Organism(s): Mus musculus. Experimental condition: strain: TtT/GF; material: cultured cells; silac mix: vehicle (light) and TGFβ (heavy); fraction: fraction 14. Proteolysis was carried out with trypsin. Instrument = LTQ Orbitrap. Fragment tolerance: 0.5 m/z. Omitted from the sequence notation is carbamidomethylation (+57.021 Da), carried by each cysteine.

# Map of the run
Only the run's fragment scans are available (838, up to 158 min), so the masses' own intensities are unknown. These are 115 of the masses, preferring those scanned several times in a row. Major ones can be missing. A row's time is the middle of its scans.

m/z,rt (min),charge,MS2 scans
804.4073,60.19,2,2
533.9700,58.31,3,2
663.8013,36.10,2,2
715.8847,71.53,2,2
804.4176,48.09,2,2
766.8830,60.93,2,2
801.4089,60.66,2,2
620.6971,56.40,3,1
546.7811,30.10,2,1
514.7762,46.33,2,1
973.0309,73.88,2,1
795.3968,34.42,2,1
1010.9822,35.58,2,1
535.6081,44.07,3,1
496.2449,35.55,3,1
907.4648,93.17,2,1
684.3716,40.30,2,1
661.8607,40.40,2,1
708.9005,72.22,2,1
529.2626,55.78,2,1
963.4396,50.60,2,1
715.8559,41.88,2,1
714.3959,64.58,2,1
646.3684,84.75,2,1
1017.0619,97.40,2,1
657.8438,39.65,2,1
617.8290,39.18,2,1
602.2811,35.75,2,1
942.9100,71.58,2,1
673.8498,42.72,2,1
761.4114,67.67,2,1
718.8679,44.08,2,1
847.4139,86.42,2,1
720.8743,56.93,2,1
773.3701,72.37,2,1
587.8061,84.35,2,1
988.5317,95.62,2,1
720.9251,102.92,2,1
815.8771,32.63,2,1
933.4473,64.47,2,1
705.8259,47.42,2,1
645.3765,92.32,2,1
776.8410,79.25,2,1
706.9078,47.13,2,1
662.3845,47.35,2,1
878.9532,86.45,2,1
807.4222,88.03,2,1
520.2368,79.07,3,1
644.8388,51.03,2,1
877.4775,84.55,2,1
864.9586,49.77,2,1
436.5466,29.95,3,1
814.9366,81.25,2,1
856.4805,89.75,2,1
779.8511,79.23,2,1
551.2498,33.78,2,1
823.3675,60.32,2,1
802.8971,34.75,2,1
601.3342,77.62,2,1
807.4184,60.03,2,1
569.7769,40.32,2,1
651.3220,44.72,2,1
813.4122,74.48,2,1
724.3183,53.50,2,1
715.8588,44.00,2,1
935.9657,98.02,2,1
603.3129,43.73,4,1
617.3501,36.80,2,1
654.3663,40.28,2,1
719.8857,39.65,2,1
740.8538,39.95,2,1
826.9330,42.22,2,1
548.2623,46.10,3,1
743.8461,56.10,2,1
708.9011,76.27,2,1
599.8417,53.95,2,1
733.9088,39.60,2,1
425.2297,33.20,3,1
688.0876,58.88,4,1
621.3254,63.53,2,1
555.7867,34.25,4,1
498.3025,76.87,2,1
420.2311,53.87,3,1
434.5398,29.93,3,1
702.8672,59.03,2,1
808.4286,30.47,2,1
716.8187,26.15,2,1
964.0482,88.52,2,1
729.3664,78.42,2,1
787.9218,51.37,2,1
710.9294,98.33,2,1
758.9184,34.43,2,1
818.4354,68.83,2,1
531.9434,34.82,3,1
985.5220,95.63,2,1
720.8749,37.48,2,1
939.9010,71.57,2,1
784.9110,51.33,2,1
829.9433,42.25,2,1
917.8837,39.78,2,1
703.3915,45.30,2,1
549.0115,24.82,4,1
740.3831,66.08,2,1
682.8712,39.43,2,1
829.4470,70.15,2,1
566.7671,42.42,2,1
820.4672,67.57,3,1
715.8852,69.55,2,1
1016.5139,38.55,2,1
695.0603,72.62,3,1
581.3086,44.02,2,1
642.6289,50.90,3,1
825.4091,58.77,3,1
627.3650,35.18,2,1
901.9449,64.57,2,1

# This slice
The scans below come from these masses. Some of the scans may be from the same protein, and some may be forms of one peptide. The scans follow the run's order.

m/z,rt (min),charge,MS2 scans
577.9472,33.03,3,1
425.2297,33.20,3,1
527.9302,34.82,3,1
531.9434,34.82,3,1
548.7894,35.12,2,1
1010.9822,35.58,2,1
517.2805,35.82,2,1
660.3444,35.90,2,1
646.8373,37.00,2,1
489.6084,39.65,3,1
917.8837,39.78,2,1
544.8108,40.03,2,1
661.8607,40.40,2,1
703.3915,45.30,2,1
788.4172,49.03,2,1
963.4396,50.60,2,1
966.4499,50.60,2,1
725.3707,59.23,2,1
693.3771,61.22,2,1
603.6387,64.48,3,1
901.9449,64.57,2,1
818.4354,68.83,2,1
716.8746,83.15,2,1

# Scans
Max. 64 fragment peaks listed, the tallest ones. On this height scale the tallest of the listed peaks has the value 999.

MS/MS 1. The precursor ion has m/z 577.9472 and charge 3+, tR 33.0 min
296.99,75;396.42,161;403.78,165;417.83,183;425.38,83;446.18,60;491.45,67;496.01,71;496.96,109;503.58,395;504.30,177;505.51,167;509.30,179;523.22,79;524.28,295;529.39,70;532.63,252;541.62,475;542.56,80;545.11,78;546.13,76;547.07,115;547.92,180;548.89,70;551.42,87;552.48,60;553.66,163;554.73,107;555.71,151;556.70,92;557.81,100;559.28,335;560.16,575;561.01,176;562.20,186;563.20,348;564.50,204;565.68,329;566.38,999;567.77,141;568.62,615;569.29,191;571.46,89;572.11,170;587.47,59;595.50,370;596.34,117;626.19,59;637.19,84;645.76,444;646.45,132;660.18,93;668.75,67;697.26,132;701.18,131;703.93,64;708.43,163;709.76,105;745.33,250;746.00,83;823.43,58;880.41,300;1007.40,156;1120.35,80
Best hit: QNAQCLHGDIAQSQR[+6.0201]
Est. probability: 0.99
Protein: ATP-dependent RNA helicase DDX50 (Ddx50, Q99MJ9)
Identified fragments:
296.99  b3-NH3
396.42  y3
417.83  b7-H2O++
446.18  b8-H2O++
509.30  y9++
524.28  y4
560.16  b10-H2O++
565.68  y10++
569.29  b10++
572.11  p-H2O+++
595.50  y5
596.34  y5 M+1
645.76  y11++
668.75  b12++
697.26  b6-H2O
708.43  y6
709.76  y12++
745.33  y13++
823.43  y7
880.41  y8

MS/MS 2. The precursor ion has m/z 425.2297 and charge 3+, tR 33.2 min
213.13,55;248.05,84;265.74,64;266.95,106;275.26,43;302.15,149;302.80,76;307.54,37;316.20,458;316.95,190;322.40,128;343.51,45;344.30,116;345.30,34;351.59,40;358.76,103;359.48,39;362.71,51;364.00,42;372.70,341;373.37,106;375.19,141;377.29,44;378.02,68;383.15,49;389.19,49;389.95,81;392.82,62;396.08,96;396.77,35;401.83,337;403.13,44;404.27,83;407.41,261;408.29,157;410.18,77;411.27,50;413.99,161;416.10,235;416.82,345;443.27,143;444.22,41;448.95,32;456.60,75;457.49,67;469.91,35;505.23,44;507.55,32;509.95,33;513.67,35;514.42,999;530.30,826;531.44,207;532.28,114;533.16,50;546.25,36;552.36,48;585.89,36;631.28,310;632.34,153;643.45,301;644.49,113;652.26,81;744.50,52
Best hit: HHQEVISVYR[+6.0201]
Est. probability: 0.99
Protein: Ankycorbin (Rai14, Q9EP71)
Identified fragments:
275.26  b2
316.20  b5++
322.40  y5++
344.30  y2
372.70  b6++
375.19  a3
403.13  b3
407.41  b7-H2O++
416.10  b7++
443.27  y3
444.22  y3 M+1
530.30  y4
531.44  y4 M+1
631.28  b5
632.34  b5 M+1
643.45  y5
644.49  y5 M+1
744.50  b6

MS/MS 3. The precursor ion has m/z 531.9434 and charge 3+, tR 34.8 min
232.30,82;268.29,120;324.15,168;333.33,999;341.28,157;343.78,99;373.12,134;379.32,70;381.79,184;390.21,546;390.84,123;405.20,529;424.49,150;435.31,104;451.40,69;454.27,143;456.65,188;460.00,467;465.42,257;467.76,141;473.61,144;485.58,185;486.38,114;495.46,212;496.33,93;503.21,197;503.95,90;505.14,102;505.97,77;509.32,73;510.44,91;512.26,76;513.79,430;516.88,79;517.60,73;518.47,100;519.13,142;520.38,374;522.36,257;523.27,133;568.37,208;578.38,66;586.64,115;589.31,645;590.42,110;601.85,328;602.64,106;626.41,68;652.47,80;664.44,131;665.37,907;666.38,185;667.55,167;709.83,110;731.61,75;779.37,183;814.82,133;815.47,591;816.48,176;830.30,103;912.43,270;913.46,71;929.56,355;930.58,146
Best hit: TDR[+6.0201]PLPENPYHSR[+6.0201]
Est. probability: 0.99
Protein: NADH dehydrogenase [ubiquinone] 1 alpha subcomplex subunit 8 (Ndufa8, Q9DCJ5)
Identified fragments:
268.29  y2
333.33  y5++
343.78  b6++
379.32  b3
390.21  y6++
405.20  y3
460.00  y11+++
465.42  b8++
503.21  y8++
513.79  b9++
568.37  y4
589.31  b5
590.42  b5 M+1
665.37  y5
666.38  y5 M+1
779.37  y6
815.47  b7
816.48  b7 M+1
929.56  b8
930.58  b8 M+1

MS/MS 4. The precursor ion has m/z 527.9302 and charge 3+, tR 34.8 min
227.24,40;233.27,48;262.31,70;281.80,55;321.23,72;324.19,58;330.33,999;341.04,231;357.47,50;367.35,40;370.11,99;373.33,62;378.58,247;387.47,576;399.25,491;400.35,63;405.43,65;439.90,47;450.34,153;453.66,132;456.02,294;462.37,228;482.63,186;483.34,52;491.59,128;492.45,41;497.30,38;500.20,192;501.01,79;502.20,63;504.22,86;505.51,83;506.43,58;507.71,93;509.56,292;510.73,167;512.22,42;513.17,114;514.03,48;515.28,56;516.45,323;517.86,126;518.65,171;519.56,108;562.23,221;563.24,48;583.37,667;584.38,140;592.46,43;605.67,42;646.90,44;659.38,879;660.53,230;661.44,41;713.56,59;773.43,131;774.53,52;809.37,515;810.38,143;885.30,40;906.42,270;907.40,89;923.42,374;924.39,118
Best hit: TDRPLPENPYHSR
Est. probability: 0.99
Protein: NADH dehydrogenase [ubiquinone] 1 alpha subcomplex subunit 8 (Ndufa8, Q9DCJ5)
Identified fragments:
262.31  y2
281.80  y4++
330.33  y5++
341.04  b6++
373.33  b3
387.47  y6++
399.25  y3
400.35  y3 M+1
405.43  b7++
456.02  y11+++
462.37  b8++
500.20  y8++
562.23  y4
563.24  y4 M+1
583.37  b5
584.38  b5 M+1
592.46  b10++
659.38  y5
660.53  y5 M+1
773.43  y6
774.53  y6 M+1
809.37  b7
810.38  b7 M+1
906.42  b8-NH3
907.40  b8-NH3 M+1
923.42  b8
924.39  b8 M+1

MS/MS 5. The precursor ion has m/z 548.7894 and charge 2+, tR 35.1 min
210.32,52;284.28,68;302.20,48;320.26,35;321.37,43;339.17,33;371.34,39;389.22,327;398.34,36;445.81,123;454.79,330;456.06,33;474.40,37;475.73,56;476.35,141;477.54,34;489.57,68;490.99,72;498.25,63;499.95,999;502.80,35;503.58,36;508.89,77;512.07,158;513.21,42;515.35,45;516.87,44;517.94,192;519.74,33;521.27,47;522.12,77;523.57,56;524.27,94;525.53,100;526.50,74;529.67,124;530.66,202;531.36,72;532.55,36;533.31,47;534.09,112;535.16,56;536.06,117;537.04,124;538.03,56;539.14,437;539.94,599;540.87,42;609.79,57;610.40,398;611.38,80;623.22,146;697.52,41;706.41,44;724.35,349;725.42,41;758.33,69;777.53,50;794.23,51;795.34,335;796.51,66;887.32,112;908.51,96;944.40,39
Best hit: TSLATFHEGK[+6.0201]
Est. probability: 0.99
Protein: WD repeat and FYVE domain-containing protein 1 (Wdfy1, E9Q4P1)
Identified fragments:
302.20  b3
339.17  y3
445.81  y8-H2O++
454.79  y8++
474.40  b5
476.35  y4
477.54  y4 M+1
539.94  p-H2O++
623.22  y5
706.41  y6-H2O
724.35  y6
725.42  y6 M+1
758.33  b7
795.34  y7
796.51  y7 M+1
887.32  b8
908.51  y8
944.40  b9

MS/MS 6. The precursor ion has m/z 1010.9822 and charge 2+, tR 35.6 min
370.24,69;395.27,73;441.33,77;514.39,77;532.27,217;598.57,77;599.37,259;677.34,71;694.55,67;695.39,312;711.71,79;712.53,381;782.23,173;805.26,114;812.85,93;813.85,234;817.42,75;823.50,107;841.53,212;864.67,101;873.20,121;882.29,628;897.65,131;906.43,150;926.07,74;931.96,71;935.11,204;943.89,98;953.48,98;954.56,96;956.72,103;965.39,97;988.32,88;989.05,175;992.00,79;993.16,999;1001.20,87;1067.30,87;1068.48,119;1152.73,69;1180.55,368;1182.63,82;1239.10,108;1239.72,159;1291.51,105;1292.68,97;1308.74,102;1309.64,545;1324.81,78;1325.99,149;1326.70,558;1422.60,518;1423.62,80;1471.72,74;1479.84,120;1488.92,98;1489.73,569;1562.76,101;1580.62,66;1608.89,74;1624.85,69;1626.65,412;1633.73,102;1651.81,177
Best hit: TGVHHYSGNNIELGTACGK[+6.0201]
Est. probability: 0.99
Protein: Large ribosomal subunit protein eL30 (Rpl30, P62889)
Identified fragments:
370.24  y3
395.27  b4
441.33  y4
514.39  b5-H2O
532.27  b5
599.37  y6
677.34  b6-H2O
694.55  y7-H2O
695.39  b6
712.53  y7
782.23  b7
813.85  y15++
823.50  y8-H2O
841.53  y8
882.29  y16++
906.43  b17++
931.96  y17++
935.11  b18++
953.48  b9
1067.30  b10
1068.48  y10
1152.73  a11
1180.55  b11
1182.63  y11
1239.72  y12
1291.51  b12-H2O
1308.74  y13-H2O
1309.64  b12
1326.70  y13
1422.60  b13
1423.62  b13 M+1
1471.72  y14-H2O
1479.84  b14
1489.73  y14
1562.76  b15-H2O
1580.62  b15
1608.89  y15-H2O
1626.65  y15
1633.73  b16-H2O
1651.81  b16

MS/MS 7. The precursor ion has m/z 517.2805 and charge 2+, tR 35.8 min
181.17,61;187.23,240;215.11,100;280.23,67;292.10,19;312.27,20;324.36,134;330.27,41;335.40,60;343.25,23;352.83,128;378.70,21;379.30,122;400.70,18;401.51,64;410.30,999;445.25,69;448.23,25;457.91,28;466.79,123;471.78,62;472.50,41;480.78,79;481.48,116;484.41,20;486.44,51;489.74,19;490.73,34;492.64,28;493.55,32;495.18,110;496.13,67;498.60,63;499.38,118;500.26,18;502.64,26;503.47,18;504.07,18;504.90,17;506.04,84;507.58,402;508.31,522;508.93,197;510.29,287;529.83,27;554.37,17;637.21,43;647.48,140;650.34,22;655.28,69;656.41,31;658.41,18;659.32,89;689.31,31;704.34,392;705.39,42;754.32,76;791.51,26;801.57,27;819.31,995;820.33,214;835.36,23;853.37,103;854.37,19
Best hit: TLDGHMVVR[+6.0201]
Est. probability: 0.99
Protein: Neural cell adhesion molecule 1 (Ncam1, P13595)
Identified fragments:
181.17  y1
187.23  a2
215.11  b2
280.23  y2
312.27  b3-H2O
324.36  y5++
330.27  b3
352.83  y6++
379.30  y3
410.30  y7++
466.79  y8++
508.31  p-H2O++
510.29  y4
637.21  b6-H2O
647.48  y5
655.28  b6
656.41  b6 M+1
704.34  y6
705.39  y6 M+1
754.32  b7
819.31  y7
820.33  y7 M+1
835.36  b8-H2O
853.37  b8
854.37  b8 M+1

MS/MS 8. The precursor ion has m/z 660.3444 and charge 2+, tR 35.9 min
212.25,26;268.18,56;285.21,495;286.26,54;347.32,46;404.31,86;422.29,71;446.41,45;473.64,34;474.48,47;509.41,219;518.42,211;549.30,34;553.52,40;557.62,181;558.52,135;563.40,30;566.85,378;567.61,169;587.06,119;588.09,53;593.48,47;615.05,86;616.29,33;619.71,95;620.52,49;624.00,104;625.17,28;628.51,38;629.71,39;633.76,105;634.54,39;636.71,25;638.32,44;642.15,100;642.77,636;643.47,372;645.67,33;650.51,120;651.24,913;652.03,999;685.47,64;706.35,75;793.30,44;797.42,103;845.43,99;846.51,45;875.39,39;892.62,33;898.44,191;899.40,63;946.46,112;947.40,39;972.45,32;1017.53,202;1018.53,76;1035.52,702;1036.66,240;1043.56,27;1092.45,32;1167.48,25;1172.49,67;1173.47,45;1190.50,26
Best hit: FHHTFSPEIAK[+6.0201]
Est. probability: 0.99
Protein: Protein disulfide-isomerase A4 (Pdia4, P08003)
Identified fragments:
285.21  b2
422.29  b3
509.41  y9-H2O++
518.42  y9++
563.40  y5
587.06  y10++
650.51  y6
651.24  p-H2O++
797.42  y7
898.44  y8
899.40  y8 M+1
1017.53  y9-H2O
1035.52  y9
1036.66  y9 M+1
1167.48  b10
1172.49  y10
1173.47  y10 M+1

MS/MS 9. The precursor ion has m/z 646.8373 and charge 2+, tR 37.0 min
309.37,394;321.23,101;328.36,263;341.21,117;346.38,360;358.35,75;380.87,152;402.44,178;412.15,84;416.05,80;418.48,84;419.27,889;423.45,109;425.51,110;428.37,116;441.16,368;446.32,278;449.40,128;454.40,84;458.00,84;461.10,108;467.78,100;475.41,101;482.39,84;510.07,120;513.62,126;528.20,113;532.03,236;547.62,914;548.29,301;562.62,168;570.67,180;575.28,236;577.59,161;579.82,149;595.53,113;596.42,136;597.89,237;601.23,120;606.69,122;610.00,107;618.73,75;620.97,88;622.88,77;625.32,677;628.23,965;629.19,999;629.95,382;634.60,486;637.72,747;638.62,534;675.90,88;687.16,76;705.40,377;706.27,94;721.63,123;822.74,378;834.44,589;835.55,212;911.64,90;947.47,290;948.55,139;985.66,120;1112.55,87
Best hit: TPFLEASTHQR[+6.0201]
Est. probability: 0.99
Protein: Plasminogen activator inhibitor 1 (Serpine1, P22777)
Identified fragments:
309.37  y2
328.36  b3-H2O
346.38  b3
428.37  y3-H2O
446.32  y3
547.62  y4
596.42  y10++
634.60  y5
637.72  p-H2O++
705.40  y6
706.27  y6 M+1
834.44  y7
835.55  y7 M+1
947.47  y8
948.55  y8 M+1
1112.55  b10

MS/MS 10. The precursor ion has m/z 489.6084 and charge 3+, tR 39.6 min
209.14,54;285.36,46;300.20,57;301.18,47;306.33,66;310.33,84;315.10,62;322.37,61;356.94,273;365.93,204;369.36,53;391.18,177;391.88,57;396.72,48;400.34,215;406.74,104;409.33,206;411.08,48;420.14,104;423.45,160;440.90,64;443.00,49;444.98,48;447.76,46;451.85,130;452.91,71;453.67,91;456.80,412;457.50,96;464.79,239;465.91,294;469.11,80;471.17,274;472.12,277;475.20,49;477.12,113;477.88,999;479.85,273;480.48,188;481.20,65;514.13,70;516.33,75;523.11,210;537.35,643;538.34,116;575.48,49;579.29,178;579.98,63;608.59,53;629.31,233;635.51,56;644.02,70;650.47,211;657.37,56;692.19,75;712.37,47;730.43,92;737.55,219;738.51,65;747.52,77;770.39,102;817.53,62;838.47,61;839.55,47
Best hit: R[+6.0201]HESLTSLNLER[+6.0201]
Est. probability: 0.99
Protein: Protein FAM162A (Fam162a, Q9D6U8)
Identified fragments:
300.20  b2
310.33  y2
356.94  b6-H2O++
365.93  b6++
369.36  y6++
400.34  b7-H2O++
409.33  b7++
420.14  y7++
423.45  y3
456.80  b8-H2O++
465.91  b8++
516.33  b4
523.11  b9++
537.35  y4
538.34  y4 M+1
579.29  b10++
629.31  b5
650.47  y5
730.43  b6
737.55  y6
738.51  y6 M+1
817.53  b7
838.47  y7

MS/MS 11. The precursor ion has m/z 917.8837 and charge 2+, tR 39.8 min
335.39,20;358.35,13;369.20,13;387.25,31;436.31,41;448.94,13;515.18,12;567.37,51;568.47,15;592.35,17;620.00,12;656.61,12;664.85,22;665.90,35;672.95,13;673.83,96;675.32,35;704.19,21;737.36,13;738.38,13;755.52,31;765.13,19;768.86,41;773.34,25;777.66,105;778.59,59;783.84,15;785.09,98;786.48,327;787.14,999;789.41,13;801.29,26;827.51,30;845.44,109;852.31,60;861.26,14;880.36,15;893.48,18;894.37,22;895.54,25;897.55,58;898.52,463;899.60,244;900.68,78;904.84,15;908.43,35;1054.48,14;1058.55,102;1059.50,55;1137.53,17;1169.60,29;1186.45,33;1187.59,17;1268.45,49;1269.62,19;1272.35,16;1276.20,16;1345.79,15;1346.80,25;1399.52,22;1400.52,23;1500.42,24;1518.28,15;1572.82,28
Best hit: MMPECQCPPHMTGPR[+6.0201]
Est. probability: 0.99
Protein: Prolow-density lipoprotein receptor-related protein 1 (Lrp1, Q91ZX7)
Identified fragments:
436.31  y4
567.37  y5
568.47  y5 M+1
664.85  y11-H2O++
673.83  y11++
787.14  y13++
898.52  y8
899.60  y8 M+1
1058.55  y9
1059.50  y9 M+1
1169.60  y10-NH3
1186.45  y10
1187.59  y10 M+1
1268.45  b10
1269.62  b10 M+1
1399.52  b11
1400.52  b11 M+1
1572.82  y13

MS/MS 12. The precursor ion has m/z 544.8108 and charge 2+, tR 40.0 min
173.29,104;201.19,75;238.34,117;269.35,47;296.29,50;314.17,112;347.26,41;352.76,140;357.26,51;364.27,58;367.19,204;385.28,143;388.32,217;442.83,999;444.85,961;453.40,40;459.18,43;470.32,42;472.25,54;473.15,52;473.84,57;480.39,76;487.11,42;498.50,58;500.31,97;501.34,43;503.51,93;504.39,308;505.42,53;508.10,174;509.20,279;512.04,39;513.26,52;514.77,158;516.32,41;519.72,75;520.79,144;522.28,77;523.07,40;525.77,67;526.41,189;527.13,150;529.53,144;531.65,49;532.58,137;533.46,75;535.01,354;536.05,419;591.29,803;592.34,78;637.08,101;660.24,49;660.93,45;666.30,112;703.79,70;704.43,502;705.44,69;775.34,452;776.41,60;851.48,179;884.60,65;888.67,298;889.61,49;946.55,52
Best hit: SILALSHEGR[+6.0201]
Est. probability: 0.99
Protein: Prostaglandin F2 receptor negative regulator (Ptgfrn, Q9WV91)
Identified fragments:
173.29  a2
201.19  b2
238.34  y2
314.17  b3
352.76  y6++ or b7-H2O++
357.26  a4
367.19  y3
385.28  b4
388.32  y7++
444.85  y8++
470.32  a5
480.39  b5-H2O
498.50  b5
504.39  y4
505.42  y4 M+1
536.05  p-H2O++
591.29  y5
592.34  y5 M+1
704.43  y6
705.44  y6 M+1
775.34  y7
776.41  y7 M+1
851.48  b8
888.67  y8
889.61  y8 M+1

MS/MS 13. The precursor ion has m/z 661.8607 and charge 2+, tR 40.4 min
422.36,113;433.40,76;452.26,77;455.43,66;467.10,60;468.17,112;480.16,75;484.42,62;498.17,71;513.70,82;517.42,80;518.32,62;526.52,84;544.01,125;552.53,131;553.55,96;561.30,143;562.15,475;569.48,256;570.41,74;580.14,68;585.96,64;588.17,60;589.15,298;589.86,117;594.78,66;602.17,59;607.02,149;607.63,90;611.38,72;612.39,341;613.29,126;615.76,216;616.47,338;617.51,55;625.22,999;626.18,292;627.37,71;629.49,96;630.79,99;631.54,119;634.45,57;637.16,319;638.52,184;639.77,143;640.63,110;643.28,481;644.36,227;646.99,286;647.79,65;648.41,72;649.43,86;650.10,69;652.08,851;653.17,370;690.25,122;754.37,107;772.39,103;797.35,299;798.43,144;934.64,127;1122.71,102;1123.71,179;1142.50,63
Best hit: TVSTHEVFLQR[+6.0201]
Est. probability: 0.99
Protein: Sorting nexin-5 (Snx5, Q9D8U8)
Identified fragments:
422.36  y3
468.17  y7++
526.52  b5
562.15  y9++
569.48  y4
570.41  y4 M+1
611.38  y10++
754.37  b7
797.35  y6
798.43  y6 M+1
934.64  y7
1122.71  y9
1142.50  b10

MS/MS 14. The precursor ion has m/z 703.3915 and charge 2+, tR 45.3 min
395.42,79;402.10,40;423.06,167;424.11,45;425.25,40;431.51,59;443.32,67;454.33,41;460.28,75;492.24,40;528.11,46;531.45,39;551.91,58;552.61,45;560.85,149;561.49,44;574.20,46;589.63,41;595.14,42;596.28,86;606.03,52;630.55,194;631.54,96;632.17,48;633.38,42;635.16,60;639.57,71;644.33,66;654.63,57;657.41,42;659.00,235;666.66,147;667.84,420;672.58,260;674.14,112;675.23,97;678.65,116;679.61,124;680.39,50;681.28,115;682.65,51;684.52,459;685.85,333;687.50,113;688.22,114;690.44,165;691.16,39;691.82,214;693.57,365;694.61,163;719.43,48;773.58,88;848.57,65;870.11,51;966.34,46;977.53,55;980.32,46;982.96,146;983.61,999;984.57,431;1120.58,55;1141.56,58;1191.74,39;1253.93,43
Best hit: TLAHPISQEYLK[+6.0201]
Est. probability: 0.99
Protein: Conserved oligomeric Golgi complex subunit 1 (Cog1, Q9Z160)
Identified fragments:
395.42  a4
423.06  b4
424.11  b4 M+1
560.85  y9++
596.28  y10++
773.58  y6
848.57  b8
977.53  b9
983.61  y8
984.57  y8 M+1
1120.58  y9
1191.74  y10

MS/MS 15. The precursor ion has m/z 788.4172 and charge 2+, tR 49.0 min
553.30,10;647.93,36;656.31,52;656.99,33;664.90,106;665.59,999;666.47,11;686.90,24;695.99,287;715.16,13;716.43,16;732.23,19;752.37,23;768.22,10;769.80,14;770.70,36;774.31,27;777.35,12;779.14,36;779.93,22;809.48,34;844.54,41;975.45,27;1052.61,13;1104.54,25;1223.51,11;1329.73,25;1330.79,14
Best hit: FVPQEMGPHTVTVK[+6.0201]
Est. probability: 0.99
Protein: Filamin-C (Flnc, Q8VHX6)
Identified fragments:
553.30  y5
656.31  y12-H2O++
665.59  y12++
844.54  y8
975.45  y9
1104.54  y10
1223.51  b11
1329.73  y12
1330.79  y12 M+1

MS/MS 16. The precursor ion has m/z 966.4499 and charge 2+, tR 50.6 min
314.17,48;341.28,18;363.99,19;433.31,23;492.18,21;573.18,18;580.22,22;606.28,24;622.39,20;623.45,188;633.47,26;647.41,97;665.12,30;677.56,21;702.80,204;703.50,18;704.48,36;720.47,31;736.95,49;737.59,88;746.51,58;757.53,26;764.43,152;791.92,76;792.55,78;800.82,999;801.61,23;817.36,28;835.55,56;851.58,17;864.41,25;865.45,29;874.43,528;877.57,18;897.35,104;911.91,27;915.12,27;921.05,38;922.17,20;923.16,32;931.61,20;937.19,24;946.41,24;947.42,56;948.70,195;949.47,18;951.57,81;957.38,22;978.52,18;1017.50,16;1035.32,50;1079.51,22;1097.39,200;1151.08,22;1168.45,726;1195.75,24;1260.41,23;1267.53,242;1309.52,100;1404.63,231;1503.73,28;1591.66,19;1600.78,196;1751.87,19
Best hit: SPFPVHVAEACNPNACR[+6.0201]
Est. probability: 0.99
Protein: Filamin-C (Flnc, Q8VHX6)
Identified fragments:
314.17  b3-H2O
341.28  y2
606.28  y5-NH3
623.45  y5
647.41  b6-H2O
702.80  y12++
737.59  y6
746.51  b7-H2O
764.43  b7
791.92  y14-H2O++
800.82  y14++
817.36  b8-H2O
835.55  b8
865.45  y15-H2O++
874.43  y15++
897.35  y7
923.16  y16++
946.41  b9-H2O
951.57  y8-NH3
957.38  p-H2O++
1017.50  b10-H2O
1035.32  b10
1079.51  y9-H2O
1097.39  y9
1168.45  y10
1195.75  b11
1267.53  y11
1309.52  b12
1404.63  y12
1591.66  b15
1600.78  y14
1751.87  b16

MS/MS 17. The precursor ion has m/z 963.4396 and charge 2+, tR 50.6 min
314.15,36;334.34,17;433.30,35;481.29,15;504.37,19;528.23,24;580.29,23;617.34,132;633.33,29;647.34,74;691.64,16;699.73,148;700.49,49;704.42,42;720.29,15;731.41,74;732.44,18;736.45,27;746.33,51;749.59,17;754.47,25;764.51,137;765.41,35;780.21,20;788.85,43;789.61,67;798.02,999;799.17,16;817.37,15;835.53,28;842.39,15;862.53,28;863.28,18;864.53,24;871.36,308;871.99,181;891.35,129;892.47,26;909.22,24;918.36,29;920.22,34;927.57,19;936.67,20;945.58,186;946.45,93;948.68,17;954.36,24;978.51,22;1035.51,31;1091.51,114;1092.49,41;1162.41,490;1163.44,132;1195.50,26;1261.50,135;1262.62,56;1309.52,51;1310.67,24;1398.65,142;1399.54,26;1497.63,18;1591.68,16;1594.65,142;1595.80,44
Relative to scan 16, this peptide measures about 6.02 Da lighter. Shared peaks include that scan's b7, b8, b10, b11, b12 and b15. Moved by the same mass: that scan's y5 to 617.34, y6 to 731.41, y7 to 891.35, y9 to 1091.51, y10 to 1162.41.
Best hit: SPFPVHVAEACNPNACR
Est. probability: 0.99
Protein: Filamin-C (Flnc, Q8VHX6)
Identified fragments:
314.15  b3-H2O
528.23  b5
617.34  y5
647.34  b6-H2O
699.73  y12++
731.41  y6
732.44  y6 M+1
736.45  a7
746.33  b7-H2O
764.51  b7
765.41  b7 M+1
798.02  y14++
835.53  b8
871.36  y15++
891.35  y7
892.47  y7 M+1
920.22  y16++
945.58  y8-NH3
954.36  p-H2O++
1035.51  b10
1091.51  y9
1092.49  y9 M+1
1162.41  y10
1163.44  y10 M+1
1195.50  b11
1261.50  y11
1262.62  y11 M+1
1309.52  b12
1310.67  b12 M+1
1398.65  y12
1399.54  y12 M+1
1591.68  b15
1594.65  y14
1595.80  y14 M+1

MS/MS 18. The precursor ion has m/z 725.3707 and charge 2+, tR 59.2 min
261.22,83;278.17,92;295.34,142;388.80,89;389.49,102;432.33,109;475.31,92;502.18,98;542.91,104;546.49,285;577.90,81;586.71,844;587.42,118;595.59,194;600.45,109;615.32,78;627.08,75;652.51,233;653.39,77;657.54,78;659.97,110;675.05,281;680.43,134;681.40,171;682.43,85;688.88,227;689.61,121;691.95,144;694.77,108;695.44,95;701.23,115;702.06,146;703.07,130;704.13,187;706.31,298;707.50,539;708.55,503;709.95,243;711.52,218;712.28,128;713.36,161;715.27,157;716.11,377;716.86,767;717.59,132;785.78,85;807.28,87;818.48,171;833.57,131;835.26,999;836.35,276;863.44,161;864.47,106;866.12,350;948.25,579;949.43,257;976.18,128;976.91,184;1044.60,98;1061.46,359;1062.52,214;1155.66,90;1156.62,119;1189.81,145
Best hit: FLQLLCENHNR[+6.0201]
Est. probability: 0.99
Protein: Inositol 1,4,5-trisphosphate-gated calcium channel ITPR3 (Itpr3, P70227) (or a close relative)
Identified fragments:
261.22  b2
278.17  y2-NH3
295.34  y2
432.33  y3
502.18  b4
615.32  b5
675.05  y5
716.11  p-H2O++
835.26  y6
836.35  y6 M+1
948.25  y7
949.43  y7 M+1
1061.46  y8
1062.52  y8 M+1
1155.66  b9

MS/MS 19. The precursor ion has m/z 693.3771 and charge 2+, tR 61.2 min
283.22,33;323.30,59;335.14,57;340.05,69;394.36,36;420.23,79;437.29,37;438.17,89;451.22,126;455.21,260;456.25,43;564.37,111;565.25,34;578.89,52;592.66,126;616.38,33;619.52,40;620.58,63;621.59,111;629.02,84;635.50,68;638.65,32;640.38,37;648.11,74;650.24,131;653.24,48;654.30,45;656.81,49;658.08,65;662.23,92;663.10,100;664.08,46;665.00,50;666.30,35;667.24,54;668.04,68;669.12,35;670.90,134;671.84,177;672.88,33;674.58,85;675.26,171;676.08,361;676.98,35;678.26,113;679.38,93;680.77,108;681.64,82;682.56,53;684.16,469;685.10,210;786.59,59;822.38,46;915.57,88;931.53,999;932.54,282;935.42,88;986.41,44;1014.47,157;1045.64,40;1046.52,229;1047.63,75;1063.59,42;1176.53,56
Best hit: GPGQDPQAALGALGK[+6.0201]
Est. probability: 0.99
Protein: Valine--tRNA ligase (Vars1, Q9Z1Q9)
Identified fragments:
323.30  y3
340.05  b4
394.36  y4
437.29  b5-H2O
438.17  b5-NH3
451.22  y5
455.21  b5
456.25  b5 M+1
564.37  y6
565.25  y6 M+1
616.38  y13++
635.50  y7
662.23  b7-H2O
665.00  y14++
684.16  p-H2O++
822.38  b9
931.53  y10
932.54  y10 M+1
935.42  b10
1046.52  y11
1047.63  y11 M+1
1063.59  b12
1176.53  b13

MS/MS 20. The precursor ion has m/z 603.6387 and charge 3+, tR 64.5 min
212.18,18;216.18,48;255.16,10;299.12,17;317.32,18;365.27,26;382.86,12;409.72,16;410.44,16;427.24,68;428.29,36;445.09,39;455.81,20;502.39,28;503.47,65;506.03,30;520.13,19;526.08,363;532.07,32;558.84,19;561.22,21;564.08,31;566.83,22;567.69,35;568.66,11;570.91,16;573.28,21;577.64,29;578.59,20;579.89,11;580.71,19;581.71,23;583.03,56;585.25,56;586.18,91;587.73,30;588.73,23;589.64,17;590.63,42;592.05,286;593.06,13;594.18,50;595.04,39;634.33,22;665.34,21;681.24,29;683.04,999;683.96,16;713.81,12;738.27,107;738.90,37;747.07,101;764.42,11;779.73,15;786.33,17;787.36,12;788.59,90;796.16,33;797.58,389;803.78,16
Best hit: TNTQPFDLQVYHPSR[+6.0201]
Est. probability: 0.99
Protein: Prolow-density lipoprotein receptor-related protein 1 (Lrp1, Q91ZX7)
Identified fragments:
216.18  b2
365.27  y3
427.24  b4-H2O
445.09  b4
502.39  y4
503.47  y8++
526.08  y13-H2O+++
634.33  y10++
665.34  y5
683.04  y11++
738.27  y12-H2O++ or y12-NH3++
747.07  y12++
788.59  y13-H2O++
797.58  y13++

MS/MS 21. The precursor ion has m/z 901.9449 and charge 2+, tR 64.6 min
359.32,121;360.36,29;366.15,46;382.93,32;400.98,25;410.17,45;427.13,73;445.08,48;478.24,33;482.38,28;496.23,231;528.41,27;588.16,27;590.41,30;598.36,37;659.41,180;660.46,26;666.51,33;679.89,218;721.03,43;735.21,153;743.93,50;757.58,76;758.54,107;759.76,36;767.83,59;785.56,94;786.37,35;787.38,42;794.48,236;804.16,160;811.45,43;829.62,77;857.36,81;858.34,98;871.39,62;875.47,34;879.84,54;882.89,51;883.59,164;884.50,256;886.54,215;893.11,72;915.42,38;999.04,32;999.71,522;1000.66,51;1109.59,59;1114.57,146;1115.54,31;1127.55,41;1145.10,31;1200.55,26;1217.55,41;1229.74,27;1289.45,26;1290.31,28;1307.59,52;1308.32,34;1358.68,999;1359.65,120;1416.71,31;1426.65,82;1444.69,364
Compared with scan 20, the neutral mass is about 6.02 Da lighter. Shared peaks include scan 20's b4. Moved by the same mass, divided by the ion's charge: that scan's y3 to 359.32, y4 to 496.23, y5 to 659.41, y11++ to 679.89, y12++ to 743.93.
Best hit: TNTQPFDLQVYHPSR
Est. probability: 0.99
Protein: Prolow-density lipoprotein receptor-related protein 1 (Lrp1, Q91ZX7)
Identified fragments:
359.32  y3
360.36  y3 M+1
427.13  b4-H2O
445.08  b4
478.24  y4-H2O
496.23  y4
659.41  y5
660.46  y5 M+1
679.89  y11++
743.93  y12++
758.54  y6
785.56  y13-H2O++
787.38  b7-NH3
794.48  y13++
804.16  b7
886.54  y7
893.11  p-H2O++
999.71  y8
1000.66  y8 M+1
1114.57  y9
1115.54  y9 M+1
1127.55  b10-NH3
1307.59  b11
1358.68  y11
1359.65  y11 M+1
1416.71  a12
1426.65  b12-H2O
1444.69  b12

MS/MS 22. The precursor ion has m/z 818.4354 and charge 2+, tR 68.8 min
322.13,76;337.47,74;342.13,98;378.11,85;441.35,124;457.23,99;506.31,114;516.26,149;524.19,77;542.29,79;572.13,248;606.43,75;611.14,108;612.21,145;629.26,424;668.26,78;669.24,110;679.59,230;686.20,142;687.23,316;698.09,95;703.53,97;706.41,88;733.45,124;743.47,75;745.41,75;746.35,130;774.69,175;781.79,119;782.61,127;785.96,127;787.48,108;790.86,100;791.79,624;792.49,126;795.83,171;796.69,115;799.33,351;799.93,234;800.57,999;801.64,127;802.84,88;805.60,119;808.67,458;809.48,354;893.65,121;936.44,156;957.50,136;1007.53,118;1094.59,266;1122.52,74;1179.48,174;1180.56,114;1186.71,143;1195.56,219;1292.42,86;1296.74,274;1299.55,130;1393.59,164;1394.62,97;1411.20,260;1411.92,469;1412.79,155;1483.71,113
Best hit: SHDTTSNTLTQLLAK[+6.0201]
Est. probability: 0.99
Protein: Caveolae-associated protein 3 (Cavin3, Q91VJ2)
Identified fragments:
322.13  b3-H2O
337.47  y3
441.35  b4
524.19  b5-H2O
542.29  b5
611.14  b6-H2O
629.26  b6
679.59  y6
706.41  y13++
743.47  b7
792.49  y7
893.65  y8
957.50  b9
1007.53  y9
1094.59  y10
1186.71  b11
1195.56  y11
1296.74  y12
1299.55  b12
1411.92  y13
1483.71  b14

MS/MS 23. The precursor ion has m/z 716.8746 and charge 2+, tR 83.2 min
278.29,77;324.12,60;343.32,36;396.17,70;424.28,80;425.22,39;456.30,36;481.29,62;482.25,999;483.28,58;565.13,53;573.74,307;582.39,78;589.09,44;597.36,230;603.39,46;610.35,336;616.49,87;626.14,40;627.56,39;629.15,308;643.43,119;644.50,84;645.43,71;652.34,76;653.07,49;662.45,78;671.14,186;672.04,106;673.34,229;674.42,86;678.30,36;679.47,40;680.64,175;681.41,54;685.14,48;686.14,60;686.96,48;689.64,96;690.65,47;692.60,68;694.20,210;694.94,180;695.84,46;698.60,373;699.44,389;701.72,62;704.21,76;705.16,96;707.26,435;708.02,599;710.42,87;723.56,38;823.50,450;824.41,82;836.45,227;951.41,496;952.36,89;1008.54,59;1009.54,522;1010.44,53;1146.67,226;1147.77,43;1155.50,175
Best hit: SAQHWLLDGFPR[+6.0201]
Est. probability: 0.99
Protein: Adenylate kinase 4, mitochondrial (Ak4, Q9WUR9)
Identified fragments:
278.29  y2
396.17  a4
424.28  b4
482.25  y4
483.28  y4 M+1
573.74  y9++
582.39  a5
597.36  y5
610.35  b5
673.34  y11++
705.16  b6-H2O
708.02  p-H2O++
710.42  y6
723.56  b6
823.50  y7
824.41  y7 M+1
836.45  b7
951.41  b8
952.36  b8 M+1
1008.54  b9
1009.54  y8
1010.44  y8 M+1
1146.67  y9
1147.77  y9 M+1
1155.50  b10

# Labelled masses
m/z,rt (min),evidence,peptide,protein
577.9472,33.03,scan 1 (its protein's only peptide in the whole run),QNAQCLHGDIAQSQR[+6.0201],Ddx50 (rests on one peptide)
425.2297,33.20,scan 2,HHQEVISVYR[+6.0201],Rai14
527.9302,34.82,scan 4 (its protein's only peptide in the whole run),TDRPLPENPYHSR,Ndufa8 (rests on one peptide)
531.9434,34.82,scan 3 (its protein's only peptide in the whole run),TDR[+6.0201]PLPENPYHSR[+6.0201],Ndufa8 (rests on one peptide)
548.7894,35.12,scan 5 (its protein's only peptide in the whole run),TSLATFHEGK[+6.0201],Wdfy1 (rests on one peptide)
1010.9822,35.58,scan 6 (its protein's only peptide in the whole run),TGVHHYSGNNIELGTACGK[+6.0201],Rpl30 (rests on one peptide)
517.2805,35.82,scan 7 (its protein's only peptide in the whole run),TLDGHMVVR[+6.0201],Ncam1 (rests on one peptide)
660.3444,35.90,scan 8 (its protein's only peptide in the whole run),FHHTFSPEIAK[+6.0201],Pdia4 (rests on one peptide)
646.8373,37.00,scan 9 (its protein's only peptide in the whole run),TPFLEASTHQR[+6.0201],Serpine1 (rests on one peptide)
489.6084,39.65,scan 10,R[+6.0201]HESLTSLNLER[+6.0201],Fam162a
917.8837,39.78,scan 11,MMPECQCPPHMTGPR[+6.0201],Lrp1
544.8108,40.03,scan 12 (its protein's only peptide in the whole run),SILALSHEGR[+6.0201],Ptgfrn (rests on one peptide)
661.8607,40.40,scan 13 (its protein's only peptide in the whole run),TVSTHEVFLQR[+6.0201],Snx5 (rests on one peptide)
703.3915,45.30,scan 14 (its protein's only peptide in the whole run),TLAHPISQEYLK[+6.0201],Cog1 (rests on one peptide)
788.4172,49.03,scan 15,FVPQEMGPHTVTVK[+6.0201],Flnc
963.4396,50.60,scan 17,SPFPVHVAEACNPNACR,Flnc
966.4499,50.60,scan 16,SPFPVHVAEACNPNACR[+6.0201],Flnc
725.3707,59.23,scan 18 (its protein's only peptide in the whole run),FLQLLCENHNR[+6.0201],Itpr3 (or a close relative) (rests on one peptide)
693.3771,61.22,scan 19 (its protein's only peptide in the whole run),GPGQDPQAALGALGK[+6.0201],Vars1 (rests on one peptide)
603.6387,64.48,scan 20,TNTQPFDLQVYHPSR[+6.0201],Lrp1
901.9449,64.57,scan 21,TNTQPFDLQVYHPSR,Lrp1
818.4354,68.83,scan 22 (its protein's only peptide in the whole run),SHDTTSNTLTQLLAK[+6.0201],Cavin3 (rests on one peptide)
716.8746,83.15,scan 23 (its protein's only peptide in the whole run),SAQHWLLDGFPR[+6.0201],Ak4 (rests on one peptide)

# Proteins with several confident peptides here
- Scans 11, 20 and 21: 2 peptides of Prolow-density lipoprotein receptor-related protein 1 (Lrp1, Q91ZX7). These scans cover residues 1519-1533 and 4394-4408 of its 4545 residues.
- Scans 15, 16 and 17: 2 peptides of Filamin-C (Flnc, Q8VHX6). These scans cover residues 463-479 and 2279-2292 of its 2726 residues.